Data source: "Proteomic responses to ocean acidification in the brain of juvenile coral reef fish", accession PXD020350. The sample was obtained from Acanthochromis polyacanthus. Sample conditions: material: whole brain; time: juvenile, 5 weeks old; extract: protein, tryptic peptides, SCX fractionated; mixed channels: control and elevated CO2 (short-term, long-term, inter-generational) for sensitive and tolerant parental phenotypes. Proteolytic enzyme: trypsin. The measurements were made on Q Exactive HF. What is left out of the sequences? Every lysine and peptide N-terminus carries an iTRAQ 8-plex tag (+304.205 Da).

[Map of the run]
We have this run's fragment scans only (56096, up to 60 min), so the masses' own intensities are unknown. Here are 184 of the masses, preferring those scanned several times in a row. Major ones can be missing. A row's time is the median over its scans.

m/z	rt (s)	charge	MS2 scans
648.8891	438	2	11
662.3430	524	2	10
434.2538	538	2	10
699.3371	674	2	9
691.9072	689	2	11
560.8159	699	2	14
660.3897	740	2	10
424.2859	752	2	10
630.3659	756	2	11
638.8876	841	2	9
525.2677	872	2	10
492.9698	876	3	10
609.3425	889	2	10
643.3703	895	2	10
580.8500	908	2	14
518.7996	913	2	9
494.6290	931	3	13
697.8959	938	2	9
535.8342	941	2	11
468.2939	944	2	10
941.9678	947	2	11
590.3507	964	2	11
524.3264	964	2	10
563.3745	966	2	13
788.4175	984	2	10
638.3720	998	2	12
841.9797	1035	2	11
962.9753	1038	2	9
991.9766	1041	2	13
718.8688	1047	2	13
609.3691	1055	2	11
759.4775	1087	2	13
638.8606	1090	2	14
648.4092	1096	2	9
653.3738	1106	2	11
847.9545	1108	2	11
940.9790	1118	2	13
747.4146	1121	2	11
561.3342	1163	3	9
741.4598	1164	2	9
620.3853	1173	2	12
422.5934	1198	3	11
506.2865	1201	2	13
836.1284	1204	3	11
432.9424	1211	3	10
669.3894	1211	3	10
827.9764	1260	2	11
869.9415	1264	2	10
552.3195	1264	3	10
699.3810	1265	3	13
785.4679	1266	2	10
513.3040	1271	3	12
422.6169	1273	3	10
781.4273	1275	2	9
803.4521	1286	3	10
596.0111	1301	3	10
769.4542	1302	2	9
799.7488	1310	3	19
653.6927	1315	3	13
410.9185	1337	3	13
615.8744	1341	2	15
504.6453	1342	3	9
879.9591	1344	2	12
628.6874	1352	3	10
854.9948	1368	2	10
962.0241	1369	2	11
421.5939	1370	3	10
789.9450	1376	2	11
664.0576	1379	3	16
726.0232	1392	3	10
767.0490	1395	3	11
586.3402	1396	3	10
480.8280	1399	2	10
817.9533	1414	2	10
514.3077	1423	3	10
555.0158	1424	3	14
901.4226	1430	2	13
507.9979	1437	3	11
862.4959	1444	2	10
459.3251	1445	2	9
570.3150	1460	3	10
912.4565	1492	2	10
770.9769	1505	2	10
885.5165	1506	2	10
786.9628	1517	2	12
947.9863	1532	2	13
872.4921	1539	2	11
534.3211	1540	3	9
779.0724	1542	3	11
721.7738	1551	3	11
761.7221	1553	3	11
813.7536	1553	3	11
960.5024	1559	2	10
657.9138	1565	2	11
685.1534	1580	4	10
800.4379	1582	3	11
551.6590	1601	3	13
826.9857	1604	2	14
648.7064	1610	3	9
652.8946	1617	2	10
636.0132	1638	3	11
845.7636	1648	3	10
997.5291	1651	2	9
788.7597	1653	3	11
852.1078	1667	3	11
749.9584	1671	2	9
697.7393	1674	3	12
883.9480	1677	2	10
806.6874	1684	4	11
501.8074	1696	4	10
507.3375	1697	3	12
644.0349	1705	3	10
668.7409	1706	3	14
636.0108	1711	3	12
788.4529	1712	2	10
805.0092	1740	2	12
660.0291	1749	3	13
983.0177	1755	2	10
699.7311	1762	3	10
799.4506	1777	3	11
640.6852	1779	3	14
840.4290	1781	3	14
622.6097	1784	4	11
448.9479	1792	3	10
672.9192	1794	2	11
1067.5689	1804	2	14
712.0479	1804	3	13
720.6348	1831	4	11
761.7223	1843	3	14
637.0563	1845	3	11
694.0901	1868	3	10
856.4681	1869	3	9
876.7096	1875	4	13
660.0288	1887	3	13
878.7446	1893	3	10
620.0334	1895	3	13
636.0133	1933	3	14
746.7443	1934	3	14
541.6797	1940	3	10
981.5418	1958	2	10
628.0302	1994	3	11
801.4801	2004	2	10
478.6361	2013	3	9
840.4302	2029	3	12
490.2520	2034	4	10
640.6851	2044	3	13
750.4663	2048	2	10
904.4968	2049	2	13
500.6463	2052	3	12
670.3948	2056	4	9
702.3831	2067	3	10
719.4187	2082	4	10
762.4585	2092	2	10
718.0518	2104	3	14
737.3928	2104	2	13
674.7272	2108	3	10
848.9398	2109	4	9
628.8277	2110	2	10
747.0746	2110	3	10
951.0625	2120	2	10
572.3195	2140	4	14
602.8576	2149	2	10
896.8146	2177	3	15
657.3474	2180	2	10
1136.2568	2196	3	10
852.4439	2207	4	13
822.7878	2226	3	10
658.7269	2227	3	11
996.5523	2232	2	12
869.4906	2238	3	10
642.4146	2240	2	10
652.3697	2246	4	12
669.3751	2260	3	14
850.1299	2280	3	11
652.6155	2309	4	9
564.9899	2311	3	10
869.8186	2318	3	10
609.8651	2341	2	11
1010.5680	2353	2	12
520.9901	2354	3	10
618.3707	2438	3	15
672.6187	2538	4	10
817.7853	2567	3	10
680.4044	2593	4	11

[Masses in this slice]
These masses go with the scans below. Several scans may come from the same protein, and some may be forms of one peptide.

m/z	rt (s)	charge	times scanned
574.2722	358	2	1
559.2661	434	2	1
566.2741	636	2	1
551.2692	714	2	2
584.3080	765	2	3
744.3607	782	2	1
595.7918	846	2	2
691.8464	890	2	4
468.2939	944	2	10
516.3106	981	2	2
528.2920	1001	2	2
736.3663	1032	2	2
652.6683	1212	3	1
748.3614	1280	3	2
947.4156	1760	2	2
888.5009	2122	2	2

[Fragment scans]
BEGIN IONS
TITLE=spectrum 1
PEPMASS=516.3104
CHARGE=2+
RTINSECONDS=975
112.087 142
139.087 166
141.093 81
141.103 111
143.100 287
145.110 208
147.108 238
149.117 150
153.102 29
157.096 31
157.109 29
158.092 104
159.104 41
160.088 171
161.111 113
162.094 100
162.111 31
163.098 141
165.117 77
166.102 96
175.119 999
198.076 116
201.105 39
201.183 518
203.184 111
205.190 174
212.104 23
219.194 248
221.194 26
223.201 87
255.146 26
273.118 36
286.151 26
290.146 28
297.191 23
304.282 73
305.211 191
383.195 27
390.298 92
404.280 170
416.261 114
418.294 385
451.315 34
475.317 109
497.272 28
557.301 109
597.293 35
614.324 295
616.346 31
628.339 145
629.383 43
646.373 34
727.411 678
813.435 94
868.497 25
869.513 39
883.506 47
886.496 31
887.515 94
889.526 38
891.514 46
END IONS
Top candidate: LGPGLDR (95%)
Protein: Heterogeneous nuclear ribonucleoprotein M (A0A3Q1FUW1)
What each peak is: {"175.119": "y1", "290.146": "y2", "557.301": "y5", "614.324": "y6", "418.294": "b1", "475.317": "b2", "629.383": "b4", "157.109": "y1-H2O", "158.092": "y1-NH3", "273.118": "y2-NH3", "597.293": "y6-NH3", "390.298": "a1", "212.104": "internal GPG", "112.087": "imm. R-NH3", "305.211": "intact tag"}

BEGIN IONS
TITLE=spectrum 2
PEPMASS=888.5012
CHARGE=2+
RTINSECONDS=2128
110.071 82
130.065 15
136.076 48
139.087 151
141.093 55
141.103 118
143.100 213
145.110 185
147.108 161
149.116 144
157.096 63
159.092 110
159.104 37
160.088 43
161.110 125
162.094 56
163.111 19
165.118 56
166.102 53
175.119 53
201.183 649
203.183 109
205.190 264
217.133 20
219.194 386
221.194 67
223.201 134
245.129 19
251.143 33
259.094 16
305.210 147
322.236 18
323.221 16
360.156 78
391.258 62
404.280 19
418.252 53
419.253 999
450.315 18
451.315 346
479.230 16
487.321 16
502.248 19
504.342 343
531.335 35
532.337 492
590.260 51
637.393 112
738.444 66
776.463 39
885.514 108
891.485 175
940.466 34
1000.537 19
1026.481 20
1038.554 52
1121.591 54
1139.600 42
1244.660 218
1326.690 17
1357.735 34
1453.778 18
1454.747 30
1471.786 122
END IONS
Top candidate: NLPFDFTWK (99%)
Protein: Heterogeneous nuclear ribonucleoprotein M (A0A3Q1FUW1)
What each peak is: {"451.315": "y1", "637.393": "y2", "738.444": "y3", "885.514": "y4", "1000.537": "y5", "1244.660": "y7", "1357.735": "y8", "419.253": "b1", "532.337": "b2", "776.463": "b4", "891.485": "b5", "1038.554": "b6", "1139.600": "b7", "1121.591": "b7-H2O", "391.258": "a1", "504.342": "a2", "217.133": "internal PF-CO", "245.129": "internal PF", "360.156": "internal PFD", "159.092": "imm. W", "305.210": "intact tag"}

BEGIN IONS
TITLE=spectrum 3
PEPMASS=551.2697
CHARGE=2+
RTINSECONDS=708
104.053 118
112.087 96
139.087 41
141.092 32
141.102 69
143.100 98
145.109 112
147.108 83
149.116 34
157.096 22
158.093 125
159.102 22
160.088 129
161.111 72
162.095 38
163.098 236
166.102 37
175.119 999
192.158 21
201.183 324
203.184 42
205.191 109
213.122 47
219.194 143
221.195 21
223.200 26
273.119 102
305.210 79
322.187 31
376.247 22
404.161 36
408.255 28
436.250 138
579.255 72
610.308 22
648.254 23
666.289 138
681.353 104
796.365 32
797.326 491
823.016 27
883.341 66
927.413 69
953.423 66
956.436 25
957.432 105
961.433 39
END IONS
Top candidate: MSSAMDR (95%)
Protein: Heterogeneous nuclear ribonucleoprotein M (A0A3Q1FUW1)
What each peak is: {"175.119": "y1", "579.255": "y5", "666.289": "y6", "436.250": "b1", "610.308": "b3", "681.353": "b4", "927.413": "b6", "158.093": "y1-NH3", "273.119": "y2-NH3", "404.161": "y3-NH3", "408.255": "a1", "104.053": "imm. M", "112.087": "imm. R-NH3", "305.210": "intact tag"}

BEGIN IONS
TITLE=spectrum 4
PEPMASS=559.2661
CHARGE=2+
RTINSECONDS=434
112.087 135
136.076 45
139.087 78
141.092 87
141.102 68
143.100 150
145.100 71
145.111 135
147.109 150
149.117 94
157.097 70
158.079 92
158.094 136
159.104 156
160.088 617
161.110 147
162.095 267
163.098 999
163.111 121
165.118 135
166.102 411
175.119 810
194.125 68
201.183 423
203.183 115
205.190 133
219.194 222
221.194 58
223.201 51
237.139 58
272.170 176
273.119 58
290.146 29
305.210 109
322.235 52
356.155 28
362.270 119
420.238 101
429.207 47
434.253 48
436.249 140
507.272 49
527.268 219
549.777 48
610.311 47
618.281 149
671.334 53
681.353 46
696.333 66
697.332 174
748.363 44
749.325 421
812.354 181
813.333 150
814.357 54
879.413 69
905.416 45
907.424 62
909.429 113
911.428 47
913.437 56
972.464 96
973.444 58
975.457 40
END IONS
Compared with scan 3, this peptide measures about 15.99 Da heavier. The peaks in common include that scan's b1, b3, b4 and y1.
Top candidate: MSSAM(+15.99)DR (90%)
Protein: Heterogeneous nuclear ribonucleoprotein M (A0A3Q1FUW1)
What each peak is: {"175.119": "y1", "290.146": "y2", "436.249": "b1", "610.311": "b3", "681.353": "b4", "158.094": "y1-NH3", "273.119": "y2-NH3", "618.281": "y6-CH4SO", "879.413": "b6-CH4SO", "527.268": "precursor-CH4SO^2", "112.087": "imm. R-NH3", "305.210": "intact tag"}

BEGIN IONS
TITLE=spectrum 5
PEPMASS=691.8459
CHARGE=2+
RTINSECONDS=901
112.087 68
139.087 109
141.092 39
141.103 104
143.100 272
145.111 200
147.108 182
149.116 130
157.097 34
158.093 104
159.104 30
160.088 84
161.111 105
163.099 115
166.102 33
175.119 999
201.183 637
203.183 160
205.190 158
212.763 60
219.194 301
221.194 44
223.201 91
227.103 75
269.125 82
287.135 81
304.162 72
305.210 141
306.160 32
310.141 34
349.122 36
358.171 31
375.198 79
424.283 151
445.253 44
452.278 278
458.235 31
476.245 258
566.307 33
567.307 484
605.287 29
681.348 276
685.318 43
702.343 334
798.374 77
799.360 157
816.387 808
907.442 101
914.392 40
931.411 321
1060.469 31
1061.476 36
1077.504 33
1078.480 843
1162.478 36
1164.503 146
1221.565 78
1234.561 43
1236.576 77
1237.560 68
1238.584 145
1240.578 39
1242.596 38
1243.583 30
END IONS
Top candidate: FDNPETAER (99%)
Protein: Heterogeneous nuclear ribonucleoprotein M (A0A3Q1FUW1)
What each peak is: {"175.119": "y1", "304.162": "y2", "375.198": "y3", "476.245": "y4", "605.287": "y5", "702.343": "y6", "816.387": "y7", "931.411": "y8", "452.278": "b1", "567.307": "b2", "681.348": "b3", "907.442": "b5", "158.093": "y1-NH3", "287.135": "y2-NH3", "358.171": "y3-NH3", "458.235": "y4-H2O", "685.318": "y6-NH3", "798.374": "y7-H2O", "799.360": "y7-NH3", "914.392": "y8-NH3", "424.283": "a1", "227.103": "internal PE", "112.087": "imm. R-NH3", "305.210": "intact tag"}

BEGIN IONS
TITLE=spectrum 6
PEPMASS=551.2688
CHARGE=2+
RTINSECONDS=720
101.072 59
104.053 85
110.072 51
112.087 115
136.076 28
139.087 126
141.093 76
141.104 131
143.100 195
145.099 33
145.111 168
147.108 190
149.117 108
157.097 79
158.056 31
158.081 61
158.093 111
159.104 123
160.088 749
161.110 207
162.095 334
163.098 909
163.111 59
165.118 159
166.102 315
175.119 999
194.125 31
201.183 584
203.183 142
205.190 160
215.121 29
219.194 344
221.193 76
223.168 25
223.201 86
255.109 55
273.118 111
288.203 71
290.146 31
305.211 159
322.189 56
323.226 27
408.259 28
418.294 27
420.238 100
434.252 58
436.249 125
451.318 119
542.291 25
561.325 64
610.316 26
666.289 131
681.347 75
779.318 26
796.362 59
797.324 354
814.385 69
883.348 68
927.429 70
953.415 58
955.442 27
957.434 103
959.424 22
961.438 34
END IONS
Same precursor as scan 3 and at about the same time. Recurring here: that scan's b1, b3, b4, b6, y1 and y6.
Top candidate: MSSAMDR (98%)
Protein: Heterogeneous nuclear ribonucleoprotein M (A0A3Q1FUW1)
What each peak is: {"175.119": "y1", "290.146": "y2", "666.289": "y6", "436.249": "b1", "610.316": "b3", "681.347": "b4", "927.429": "b6", "158.093": "y1-NH3", "273.118": "y2-NH3", "408.259": "a1", "104.053": "imm. M", "112.087": "imm. R-NH3", "305.211": "intact tag"}

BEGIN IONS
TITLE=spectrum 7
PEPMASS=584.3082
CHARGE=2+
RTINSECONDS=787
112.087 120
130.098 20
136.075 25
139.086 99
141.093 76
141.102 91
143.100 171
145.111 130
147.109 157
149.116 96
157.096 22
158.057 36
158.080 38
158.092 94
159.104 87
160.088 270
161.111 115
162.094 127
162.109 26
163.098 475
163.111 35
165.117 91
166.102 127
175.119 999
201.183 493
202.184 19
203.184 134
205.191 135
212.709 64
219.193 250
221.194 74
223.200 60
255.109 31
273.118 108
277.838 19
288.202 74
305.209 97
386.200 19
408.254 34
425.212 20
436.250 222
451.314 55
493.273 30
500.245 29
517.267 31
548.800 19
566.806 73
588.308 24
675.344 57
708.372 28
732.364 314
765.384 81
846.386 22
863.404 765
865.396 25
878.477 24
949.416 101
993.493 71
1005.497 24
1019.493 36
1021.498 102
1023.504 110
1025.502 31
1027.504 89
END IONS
Top candidate: MGSAGGLDR (99%)
Protein: Heterogeneous nuclear ribonucleoprotein M (A0A3Q1FUW1)
What each peak is: {"175.119": "y1", "517.267": "y5", "588.308": "y6", "675.344": "y7", "732.364": "y8", "436.250": "b1", "493.273": "b2", "708.372": "b5", "765.384": "b6", "878.477": "b7", "993.493": "b8", "158.092": "y1-NH3", "273.118": "y2-NH3", "386.200": "y3-NH3", "500.245": "y5-NH3", "408.254": "a1", "112.087": "imm. R-NH3"}

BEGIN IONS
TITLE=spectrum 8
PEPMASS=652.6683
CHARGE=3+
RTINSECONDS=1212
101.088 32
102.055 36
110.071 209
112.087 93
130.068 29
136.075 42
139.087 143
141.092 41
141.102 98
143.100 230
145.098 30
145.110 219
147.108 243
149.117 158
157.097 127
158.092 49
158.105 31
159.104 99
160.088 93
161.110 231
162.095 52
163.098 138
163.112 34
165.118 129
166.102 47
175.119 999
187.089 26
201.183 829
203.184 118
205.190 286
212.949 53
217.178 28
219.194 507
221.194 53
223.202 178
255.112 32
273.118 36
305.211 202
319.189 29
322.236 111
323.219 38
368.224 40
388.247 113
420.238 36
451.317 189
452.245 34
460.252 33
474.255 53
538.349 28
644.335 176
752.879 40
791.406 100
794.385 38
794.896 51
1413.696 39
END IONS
Top candidate: M(+15.99)GSAGGLDRFPSGLDR (90%)
Protein: Heterogeneous nuclear ribonucleoprotein M (A0A3Q1FUW1)
What each peak is: {"175.119": "y1", "460.252": "y4", "644.335": "y6", "791.406": "y7", "474.255": "y8^2", "752.879": "y15^2", "452.245": "b1", "158.092": "y1-NH3", "273.118": "y2-NH3", "112.087": "imm. R-NH3", "305.211": "intact tag"}

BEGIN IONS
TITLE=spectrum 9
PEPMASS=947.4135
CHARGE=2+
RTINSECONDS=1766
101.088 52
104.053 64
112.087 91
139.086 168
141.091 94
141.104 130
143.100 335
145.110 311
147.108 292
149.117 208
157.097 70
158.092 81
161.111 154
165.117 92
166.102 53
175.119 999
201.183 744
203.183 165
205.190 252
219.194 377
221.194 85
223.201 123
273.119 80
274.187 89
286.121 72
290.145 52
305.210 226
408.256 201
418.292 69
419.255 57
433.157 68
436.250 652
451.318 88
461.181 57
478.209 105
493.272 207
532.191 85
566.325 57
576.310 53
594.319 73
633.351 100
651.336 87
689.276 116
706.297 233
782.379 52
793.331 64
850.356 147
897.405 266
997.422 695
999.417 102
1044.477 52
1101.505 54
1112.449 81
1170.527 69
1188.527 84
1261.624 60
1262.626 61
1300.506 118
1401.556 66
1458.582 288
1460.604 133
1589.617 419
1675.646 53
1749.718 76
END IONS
Top candidate: MGTGMDFGSPMGMDR (99%)
Protein: Heterogeneous nuclear ribonucleoprotein M (A0A3Q1FUW1)
What each peak is: {"175.119": "y1", "290.145": "y2", "478.209": "y4", "706.297": "y6", "793.331": "y7", "850.356": "y8", "997.422": "y9", "1112.449": "y10", "1300.506": "y12", "1401.556": "y13", "1458.582": "y14", "436.250": "b1", "493.272": "b2", "594.319": "b3", "651.336": "b4", "782.379": "b5", "897.405": "b6", "1044.477": "b7", "1101.505": "b8", "1188.527": "b9", "158.092": "y1-NH3", "273.119": "y2-NH3", "461.181": "y4-NH3", "689.276": "y6-NH3", "576.310": "b3-H2O", "1170.527": "b9-H2O", "408.256": "a1", "566.325": "a3", "286.121": "internal PMG", "532.191": "internal PMGMD", "104.053": "imm. M", "112.087": "imm. R-NH3", "305.210": "intact tag"}

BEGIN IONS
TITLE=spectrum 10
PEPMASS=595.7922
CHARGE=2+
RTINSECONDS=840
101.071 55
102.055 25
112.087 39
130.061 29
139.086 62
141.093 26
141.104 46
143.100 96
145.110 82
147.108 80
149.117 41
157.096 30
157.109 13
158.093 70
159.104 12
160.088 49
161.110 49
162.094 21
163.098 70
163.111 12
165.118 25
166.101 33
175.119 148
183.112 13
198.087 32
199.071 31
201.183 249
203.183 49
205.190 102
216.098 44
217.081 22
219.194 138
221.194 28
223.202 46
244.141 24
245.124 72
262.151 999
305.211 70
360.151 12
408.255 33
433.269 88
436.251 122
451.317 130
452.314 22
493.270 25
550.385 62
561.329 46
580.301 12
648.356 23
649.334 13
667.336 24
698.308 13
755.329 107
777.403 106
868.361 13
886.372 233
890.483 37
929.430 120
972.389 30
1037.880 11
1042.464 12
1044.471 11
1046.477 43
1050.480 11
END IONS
Top candidate: MGSSFDSR (99%)
Protein: Heterogeneous nuclear ribonucleoprotein M (A0A3Q1FUW1)
What each peak is: {"175.119": "y1", "262.151": "y2", "698.308": "y6", "755.329": "y7", "436.251": "b1", "493.270": "b2", "580.301": "b3", "667.336": "b4", "929.430": "b6", "157.109": "y1-H2O", "158.093": "y1-NH3", "244.141": "y2-H2O", "245.124": "y2-NH3", "360.151": "y3-NH3", "408.255": "a1", "112.087": "imm. R-NH3", "305.211": "intact tag"}

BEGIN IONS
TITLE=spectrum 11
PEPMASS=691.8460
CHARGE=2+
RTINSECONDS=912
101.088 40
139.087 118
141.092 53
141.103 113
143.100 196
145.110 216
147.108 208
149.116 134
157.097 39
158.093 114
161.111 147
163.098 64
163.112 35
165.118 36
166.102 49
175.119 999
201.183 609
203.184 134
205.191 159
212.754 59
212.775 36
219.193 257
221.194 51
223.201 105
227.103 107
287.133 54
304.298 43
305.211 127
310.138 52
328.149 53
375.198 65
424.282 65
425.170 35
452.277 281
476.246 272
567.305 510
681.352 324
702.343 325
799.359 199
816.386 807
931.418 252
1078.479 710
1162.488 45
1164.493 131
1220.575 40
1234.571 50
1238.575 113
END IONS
Same precursor as scan 5 and at about the same time. The peaks in common include scan 5's b2, b3, y1, y3, y4, y6, y7 and y8.
Top candidate: FDNPETAER (99%)
Protein: Heterogeneous nuclear ribonucleoprotein M (A0A3Q1FUW1)
What each peak is: {"175.119": "y1", "375.198": "y3", "476.246": "y4", "702.343": "y6", "816.386": "y7", "931.418": "y8", "452.277": "b1", "567.305": "b2", "681.352": "b3", "158.093": "y1-NH3", "287.133": "y2-NH3", "799.359": "y7-NH3", "424.282": "a1", "227.103": "internal PE", "310.138": "internal PET-H2O", "328.149": "internal PET", "305.211": "intact tag"}

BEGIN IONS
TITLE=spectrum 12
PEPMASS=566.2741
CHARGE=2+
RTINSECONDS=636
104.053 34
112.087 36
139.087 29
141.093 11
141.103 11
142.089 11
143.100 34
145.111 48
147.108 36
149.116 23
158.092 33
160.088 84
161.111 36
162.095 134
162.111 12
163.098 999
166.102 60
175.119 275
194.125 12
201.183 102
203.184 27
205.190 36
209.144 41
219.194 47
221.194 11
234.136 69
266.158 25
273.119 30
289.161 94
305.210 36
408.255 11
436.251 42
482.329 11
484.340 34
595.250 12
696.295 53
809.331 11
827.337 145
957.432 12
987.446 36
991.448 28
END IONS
Top candidate: MTSSMDR (95%)
Protein: Heterogeneous nuclear ribonucleoprotein M (A0A3Q1FUW1)
What each peak is: {"175.119": "y1", "595.250": "y5", "696.295": "y6", "436.251": "b1", "957.432": "b6", "158.092": "y1-NH3", "273.119": "y2-NH3", "408.255": "a1", "104.053": "imm. M", "112.087": "imm. R-NH3", "305.210": "intact tag"}

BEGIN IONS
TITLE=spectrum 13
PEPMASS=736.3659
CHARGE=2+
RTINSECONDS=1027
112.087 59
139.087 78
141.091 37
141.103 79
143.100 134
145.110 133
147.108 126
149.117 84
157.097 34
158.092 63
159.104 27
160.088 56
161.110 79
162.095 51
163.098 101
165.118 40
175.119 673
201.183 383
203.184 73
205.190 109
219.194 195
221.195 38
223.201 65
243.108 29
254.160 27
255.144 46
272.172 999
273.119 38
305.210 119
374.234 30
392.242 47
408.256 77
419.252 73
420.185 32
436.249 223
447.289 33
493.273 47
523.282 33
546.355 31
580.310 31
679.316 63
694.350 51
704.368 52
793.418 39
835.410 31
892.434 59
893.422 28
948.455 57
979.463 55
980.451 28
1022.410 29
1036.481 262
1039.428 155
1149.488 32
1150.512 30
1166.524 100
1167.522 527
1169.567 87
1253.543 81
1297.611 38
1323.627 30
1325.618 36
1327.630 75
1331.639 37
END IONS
Top candidate: MGSGGVGGQFDR (99%)
Protein: Heterogeneous nuclear ribonucleoprotein M (A0A3Q1FUW1)
What each peak is: {"175.119": "y1", "679.316": "y6", "835.410": "y8", "892.434": "y9", "979.463": "y10", "1036.481": "y11", "436.249": "b1", "493.273": "b2", "580.310": "b3", "694.350": "b5", "793.418": "b6", "1297.611": "b11", "158.092": "y1-NH3", "273.119": "y2-NH3", "420.185": "y3-NH3", "408.256": "a1", "243.108": "internal GGQ", "112.087": "imm. R-NH3", "305.210": "intact tag"}

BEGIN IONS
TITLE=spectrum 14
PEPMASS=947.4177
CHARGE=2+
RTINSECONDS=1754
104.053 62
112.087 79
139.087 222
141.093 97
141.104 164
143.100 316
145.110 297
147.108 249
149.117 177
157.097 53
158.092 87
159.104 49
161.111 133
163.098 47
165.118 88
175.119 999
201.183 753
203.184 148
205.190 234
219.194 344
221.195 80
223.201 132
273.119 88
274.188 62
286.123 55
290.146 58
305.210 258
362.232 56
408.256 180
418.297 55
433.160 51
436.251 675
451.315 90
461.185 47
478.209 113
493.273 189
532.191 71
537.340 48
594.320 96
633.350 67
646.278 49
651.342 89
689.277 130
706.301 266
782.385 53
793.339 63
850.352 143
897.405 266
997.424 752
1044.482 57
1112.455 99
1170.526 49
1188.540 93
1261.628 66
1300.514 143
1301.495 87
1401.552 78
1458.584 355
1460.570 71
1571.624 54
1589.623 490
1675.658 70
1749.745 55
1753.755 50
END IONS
Same precursor as scan 9 and at about the same time. The peaks in common include that scan's y6, y7, y8, y9, y10, y12, y13 and y14.
Top candidate: MGTGMDFGSPMGMDR (99%)
Protein: Heterogeneous nuclear ribonucleoprotein M (A0A3Q1FUW1)
What each peak is: {"175.119": "y1", "290.146": "y2", "478.209": "y4", "706.301": "y6", "793.339": "y7", "850.352": "y8", "997.424": "y9", "1112.455": "y10", "1300.514": "y12", "1401.552": "y13", "1458.584": "y14", "436.251": "b1", "493.273": "b2", "594.320": "b3", "651.342": "b4", "782.385": "b5", "897.405": "b6", "1044.482": "b7", "1188.540": "b9", "158.092": "y1-NH3", "273.119": "y2-NH3", "461.185": "y4-NH3", "689.277": "y6-NH3", "1170.526": "b9-H2O", "408.256": "a1", "286.123": "internal PMG", "532.191": "internal PMGMD", "104.053": "imm. M", "112.087": "imm. R-NH3", "305.210": "intact tag"}

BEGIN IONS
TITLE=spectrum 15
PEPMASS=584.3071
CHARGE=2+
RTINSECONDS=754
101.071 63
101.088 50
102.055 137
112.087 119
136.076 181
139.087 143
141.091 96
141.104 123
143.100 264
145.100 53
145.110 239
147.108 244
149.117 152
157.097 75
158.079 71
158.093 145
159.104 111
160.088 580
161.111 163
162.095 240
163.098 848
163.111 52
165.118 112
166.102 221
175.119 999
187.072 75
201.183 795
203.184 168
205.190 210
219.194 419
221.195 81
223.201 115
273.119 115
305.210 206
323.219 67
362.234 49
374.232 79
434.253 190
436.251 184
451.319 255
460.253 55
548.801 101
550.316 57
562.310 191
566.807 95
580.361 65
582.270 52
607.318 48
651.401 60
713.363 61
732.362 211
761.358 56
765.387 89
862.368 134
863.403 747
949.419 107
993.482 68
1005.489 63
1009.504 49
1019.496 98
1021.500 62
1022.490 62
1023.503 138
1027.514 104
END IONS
Top candidate: MGNTGLDR (95%)
Protein: Heterogeneous nuclear ribonucleoprotein M (A0A3Q1FUW1)
What each peak is: {"175.119": "y1", "460.253": "y4", "732.362": "y7", "436.251": "b1", "607.318": "b3", "765.387": "b5", "993.482": "b7", "158.093": "y1-NH3", "273.119": "y2-NH3", "112.087": "imm. R-NH3", "305.210": "intact tag"}

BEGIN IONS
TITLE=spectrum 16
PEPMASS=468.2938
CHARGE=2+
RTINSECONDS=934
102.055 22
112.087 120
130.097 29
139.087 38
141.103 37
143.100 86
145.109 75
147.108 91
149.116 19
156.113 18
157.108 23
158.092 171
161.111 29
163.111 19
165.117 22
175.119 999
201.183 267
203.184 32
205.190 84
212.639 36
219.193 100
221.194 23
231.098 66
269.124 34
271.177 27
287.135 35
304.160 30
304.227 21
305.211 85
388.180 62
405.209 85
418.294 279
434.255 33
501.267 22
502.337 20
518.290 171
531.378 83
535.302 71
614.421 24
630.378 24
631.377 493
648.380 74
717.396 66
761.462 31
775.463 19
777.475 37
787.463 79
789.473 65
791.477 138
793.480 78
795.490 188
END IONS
Top candidate: no reliable match

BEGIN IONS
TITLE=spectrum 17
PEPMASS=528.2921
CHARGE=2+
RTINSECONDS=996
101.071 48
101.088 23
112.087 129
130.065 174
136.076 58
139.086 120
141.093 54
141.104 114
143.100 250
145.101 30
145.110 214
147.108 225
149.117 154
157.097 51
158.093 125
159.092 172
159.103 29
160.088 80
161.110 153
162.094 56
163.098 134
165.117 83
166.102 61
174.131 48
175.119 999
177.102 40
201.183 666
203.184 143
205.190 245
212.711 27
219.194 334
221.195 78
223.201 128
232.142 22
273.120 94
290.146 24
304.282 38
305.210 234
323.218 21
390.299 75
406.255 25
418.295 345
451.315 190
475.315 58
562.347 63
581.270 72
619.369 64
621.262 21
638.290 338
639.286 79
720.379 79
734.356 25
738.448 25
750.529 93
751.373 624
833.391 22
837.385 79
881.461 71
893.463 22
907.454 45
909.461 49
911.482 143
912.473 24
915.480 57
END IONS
Top candidate: LGSGFDR (99%)
Protein: Heterogeneous nuclear ribonucleoprotein M (A0A3Q1FUW1)
What each peak is: {"175.119": "y1", "290.146": "y2", "581.270": "y5", "638.290": "y6", "418.295": "b1", "475.315": "b2", "562.347": "b3", "619.369": "b4", "881.461": "b6", "158.093": "y1-NH3", "273.120": "y2-NH3", "621.262": "y6-NH3", "390.299": "a1", "112.087": "imm. R-NH3", "305.210": "intact tag"}

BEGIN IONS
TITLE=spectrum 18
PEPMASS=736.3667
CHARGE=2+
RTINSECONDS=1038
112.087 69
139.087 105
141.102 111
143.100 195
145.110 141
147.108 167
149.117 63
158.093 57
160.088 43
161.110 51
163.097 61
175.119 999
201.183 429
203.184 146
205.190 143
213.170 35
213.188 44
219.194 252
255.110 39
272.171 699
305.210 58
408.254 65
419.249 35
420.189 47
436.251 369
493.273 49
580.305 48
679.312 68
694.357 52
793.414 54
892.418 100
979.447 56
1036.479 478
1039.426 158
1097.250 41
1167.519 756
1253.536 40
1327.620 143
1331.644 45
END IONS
Same precursor as scan 13 and at about the same time. Recurring here: that scan's b3, b5, b6, y1, y6, y9, y10 and y11.
Top candidate: MGSGGVGGQFDR (99%)
Protein: Heterogeneous nuclear ribonucleoprotein M (A0A3Q1FUW1)
What each peak is: {"175.119": "y1", "679.312": "y6", "892.418": "y9", "979.447": "y10", "1036.479": "y11", "436.251": "b1", "493.273": "b2", "580.305": "b3", "694.357": "b5", "793.414": "b6", "158.093": "y1-NH3", "420.189": "y3-NH3", "408.254": "a1", "112.087": "imm. R-NH3", "305.210": "intact tag"}

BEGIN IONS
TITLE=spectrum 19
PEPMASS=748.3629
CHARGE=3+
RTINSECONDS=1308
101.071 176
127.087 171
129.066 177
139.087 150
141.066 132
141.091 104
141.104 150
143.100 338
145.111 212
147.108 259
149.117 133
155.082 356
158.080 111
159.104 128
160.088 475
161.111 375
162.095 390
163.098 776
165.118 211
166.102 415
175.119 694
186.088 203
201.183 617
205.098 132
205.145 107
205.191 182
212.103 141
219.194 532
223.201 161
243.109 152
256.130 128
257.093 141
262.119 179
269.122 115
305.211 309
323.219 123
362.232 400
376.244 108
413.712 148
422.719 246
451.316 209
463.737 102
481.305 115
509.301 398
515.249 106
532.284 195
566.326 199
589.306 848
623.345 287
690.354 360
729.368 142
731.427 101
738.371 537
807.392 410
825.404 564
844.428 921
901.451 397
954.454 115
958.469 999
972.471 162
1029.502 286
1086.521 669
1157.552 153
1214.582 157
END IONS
Top candidate: GFGGN(+0.98)SFGGAGAGGPGTGGSNVR (99%)
Protein: Heterogeneous nuclear ribonucleoprotein M (A0A3Q1FUW1)
What each peak is: {"175.119": "y1", "532.284": "y5", "589.306": "y6", "690.354": "y7", "844.428": "y9", "422.719": "y9^2", "901.451": "y10", "958.469": "y11", "515.249": "y12^2", "362.232": "b1", "509.301": "b2", "566.326": "b3", "623.345": "b4", "738.371": "b5", "825.404": "b6", "972.471": "b7", "1029.502": "b8", "1086.521": "b9", "1157.552": "b10", "1214.582": "b11", "729.368": "y8-H2O", "413.712": "y9-H2O^2", "807.392": "b6-H2O", "954.454": "b7-H2O", "481.305": "a2", "101.071": "internal GA-CO", "127.087": "internal GP-CO", "129.066": "internal GA", "155.082": "internal GP", "186.088": "internal GGA", "205.098": "internal FG", "212.103": "internal GGP", "243.109": "internal GGAG", "256.130": "internal PGT", "262.119": "internal FGG", "269.122": "internal GGPG", "305.211": "intact tag"}

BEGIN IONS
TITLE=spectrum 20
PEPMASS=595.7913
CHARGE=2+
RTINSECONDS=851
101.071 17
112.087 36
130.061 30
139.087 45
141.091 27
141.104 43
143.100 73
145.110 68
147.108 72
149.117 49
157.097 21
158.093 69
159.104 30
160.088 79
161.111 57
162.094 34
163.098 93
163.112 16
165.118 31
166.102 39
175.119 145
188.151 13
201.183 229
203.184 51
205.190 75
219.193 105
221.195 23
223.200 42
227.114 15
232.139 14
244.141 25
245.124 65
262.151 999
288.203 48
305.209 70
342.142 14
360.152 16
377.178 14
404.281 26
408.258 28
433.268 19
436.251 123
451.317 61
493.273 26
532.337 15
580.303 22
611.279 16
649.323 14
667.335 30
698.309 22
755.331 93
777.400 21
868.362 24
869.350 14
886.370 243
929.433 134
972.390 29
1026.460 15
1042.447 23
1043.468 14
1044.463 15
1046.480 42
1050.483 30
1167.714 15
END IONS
The same precursor as scan 10 and at about the same time. Recurring here: scan 10's b2, b3, b4, b6, y1, y2, y6 and y7.
Top candidate: MGSSFDSR (99%)
Protein: Heterogeneous nuclear ribonucleoprotein M (A0A3Q1FUW1)
What each peak is: {"175.119": "y1", "262.151": "y2", "377.178": "y3", "611.279": "y5", "698.309": "y6", "755.331": "y7", "436.251": "b1", "493.273": "b2", "580.303": "b3", "667.335": "b4", "929.433": "b6", "158.093": "y1-NH3", "244.141": "y2-H2O", "245.124": "y2-NH3", "360.152": "y3-NH3", "649.323": "b4-H2O", "408.258": "a1", "112.087": "imm. R-NH3", "305.209": "intact tag"}

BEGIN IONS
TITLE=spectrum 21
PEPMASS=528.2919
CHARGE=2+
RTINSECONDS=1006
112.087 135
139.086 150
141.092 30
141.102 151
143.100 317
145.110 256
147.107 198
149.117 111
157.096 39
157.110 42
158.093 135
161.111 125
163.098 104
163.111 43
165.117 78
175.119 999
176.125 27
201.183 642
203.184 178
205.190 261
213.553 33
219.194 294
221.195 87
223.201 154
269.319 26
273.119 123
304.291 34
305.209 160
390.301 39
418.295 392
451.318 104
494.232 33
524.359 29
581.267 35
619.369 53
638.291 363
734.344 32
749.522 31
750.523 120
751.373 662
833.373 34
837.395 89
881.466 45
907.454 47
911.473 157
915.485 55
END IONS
The same precursor as scan 17 and at about the same time. The peaks in common include scan 17's b1, b4, b6, y1, y5 and y6.
Top candidate: LGSGFDR (98%)
Protein: Heterogeneous nuclear ribonucleoprotein M (A0A3Q1FUW1)
What each peak is: {"175.119": "y1", "494.232": "y4", "581.267": "y5", "638.291": "y6", "418.295": "b1", "619.369": "b4", "881.466": "b6", "157.110": "y1-H2O", "158.093": "y1-NH3", "273.119": "y2-NH3", "390.301": "a1", "112.087": "imm. R-NH3", "176.125": "y1 isotope"}

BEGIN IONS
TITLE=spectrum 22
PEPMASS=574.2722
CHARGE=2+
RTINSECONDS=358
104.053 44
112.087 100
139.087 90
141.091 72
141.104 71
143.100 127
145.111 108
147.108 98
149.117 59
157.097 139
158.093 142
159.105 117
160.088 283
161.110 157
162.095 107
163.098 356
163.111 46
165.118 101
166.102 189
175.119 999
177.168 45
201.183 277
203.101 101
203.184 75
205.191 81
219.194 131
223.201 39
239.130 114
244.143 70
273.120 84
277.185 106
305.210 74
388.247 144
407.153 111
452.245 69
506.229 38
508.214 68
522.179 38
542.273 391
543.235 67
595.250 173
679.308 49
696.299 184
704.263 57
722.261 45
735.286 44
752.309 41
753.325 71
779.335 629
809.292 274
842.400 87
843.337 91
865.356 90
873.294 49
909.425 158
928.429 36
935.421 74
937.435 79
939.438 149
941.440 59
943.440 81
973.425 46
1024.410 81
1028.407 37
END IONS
Compared with scan 12, the neutral mass is about 16.00 Da heavier. Recurring here: that scan's y1, y5 and y6. Shifted by that mass: that scan's b1 to 452.245, b6 to 973.425.
Top candidate: M(+15.99)TSSMDR (99%)
Protein: Heterogeneous nuclear ribonucleoprotein M (A0A3Q1FUW1)
What each peak is: {"175.119": "y1", "508.214": "y4", "595.250": "y5", "696.299": "y6", "452.245": "b1", "973.425": "b6", "158.093": "y1-NH3", "273.120": "y2-NH3", "909.425": "b6-CH4SO", "542.273": "precursor-CH4SO^2", "104.053": "imm. M", "112.087": "imm. R-NH3", "305.210": "intact tag"}

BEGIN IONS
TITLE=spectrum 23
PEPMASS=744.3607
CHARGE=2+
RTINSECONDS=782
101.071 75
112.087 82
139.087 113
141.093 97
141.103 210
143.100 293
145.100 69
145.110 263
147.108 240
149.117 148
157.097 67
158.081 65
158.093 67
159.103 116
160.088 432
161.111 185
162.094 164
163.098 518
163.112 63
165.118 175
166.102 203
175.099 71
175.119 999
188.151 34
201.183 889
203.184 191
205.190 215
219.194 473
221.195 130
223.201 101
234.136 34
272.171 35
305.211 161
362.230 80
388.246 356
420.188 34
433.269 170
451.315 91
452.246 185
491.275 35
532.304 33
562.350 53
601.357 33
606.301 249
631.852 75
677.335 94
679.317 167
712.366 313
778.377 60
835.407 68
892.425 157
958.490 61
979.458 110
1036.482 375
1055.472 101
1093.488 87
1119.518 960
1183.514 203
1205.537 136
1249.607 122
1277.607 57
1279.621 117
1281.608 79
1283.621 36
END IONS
Against scan 18, this peptide measures about 15.99 Da heavier. Shared peaks include that scan's y1, y6, y9, y10 and y11. Shifted by that mass: scan 18's b1 to 452.246.
Top candidate: M(+15.99)GSGGVGGQFDR (99%)
Protein: Heterogeneous nuclear ribonucleoprotein M (A0A3Q1FUW1)
What each peak is: {"175.119": "y1", "679.317": "y6", "778.377": "y7", "835.407": "y8", "892.425": "y9", "979.458": "y10", "1036.482": "y11", "452.246": "b1", "158.093": "y1-NH3", "420.188": "y3-NH3", "532.304": "b3-CH4SO", "1249.607": "b11-CH4SO", "712.366": "precursor-CH4SO^2", "101.071": "imm. Q", "112.087": "imm. R-NH3", "305.211": "intact tag"}

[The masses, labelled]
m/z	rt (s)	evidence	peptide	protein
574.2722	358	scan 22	M(+15.99)TSSMDR	Heterogeneous nuclear ribonucleoprotein M (A0A3Q1FUW1)
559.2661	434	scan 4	MSSAM(+15.99)DR	Heterogeneous nuclear ribonucleoprotein M (A0A3Q1FUW1)
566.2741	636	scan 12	MTSSMDR	Heterogeneous nuclear ribonucleoprotein M (A0A3Q1FUW1)
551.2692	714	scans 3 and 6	MSSAMDR	Heterogeneous nuclear ribonucleoprotein M (A0A3Q1FUW1)
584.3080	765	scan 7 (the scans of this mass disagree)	MGSAGGLDR	Heterogeneous nuclear ribonucleoprotein M (A0A3Q1FUW1)
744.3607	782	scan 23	M(+15.99)GSGGVGGQFDR	Heterogeneous nuclear ribonucleoprotein M (A0A3Q1FUW1)
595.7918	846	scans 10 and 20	MGSSFDSR	Heterogeneous nuclear ribonucleoprotein M (A0A3Q1FUW1)
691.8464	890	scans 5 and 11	FDNPETAER	Heterogeneous nuclear ribonucleoprotein M (A0A3Q1FUW1)
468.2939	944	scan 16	no label	-
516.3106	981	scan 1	LGPGLDR	Heterogeneous nuclear ribonucleoprotein M (A0A3Q1FUW1)
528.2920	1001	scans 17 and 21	LGSGFDR	Heterogeneous nuclear ribonucleoprotein M (A0A3Q1FUW1)
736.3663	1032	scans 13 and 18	MGSGGVGGQFDR	Heterogeneous nuclear ribonucleoprotein M (A0A3Q1FUW1)
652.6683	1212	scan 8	M(+15.99)GSAGGLDRFPSGLDR	Heterogeneous nuclear ribonucleoprotein M (A0A3Q1FUW1)
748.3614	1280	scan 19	GFGGN(+0.98)SFGGAGAGGPGTGGSNVR	Heterogeneous nuclear ribonucleoprotein M (A0A3Q1FUW1)
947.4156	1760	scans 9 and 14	MGTGMDFGSPMGMDR	Heterogeneous nuclear ribonucleoprotein M (A0A3Q1FUW1)
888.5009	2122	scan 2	NLPFDFTWK	Heterogeneous nuclear ribonucleoprotein M (A0A3Q1FUW1)

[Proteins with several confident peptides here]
- Scans 1, 2, 3, 4, 5, 6, 7, 8, 9, 10, 11, 12, 13, 14, 15, 17, 18, 19, 20, 21, 22 and 23: 13 peptides of Heterogeneous nuclear ribonucleoprotein M (A0A3Q1FUW1). These scans cover residues 405-411, 426-439, 456-521, 528-550, 559-567 and 599-607 of its 630 residues.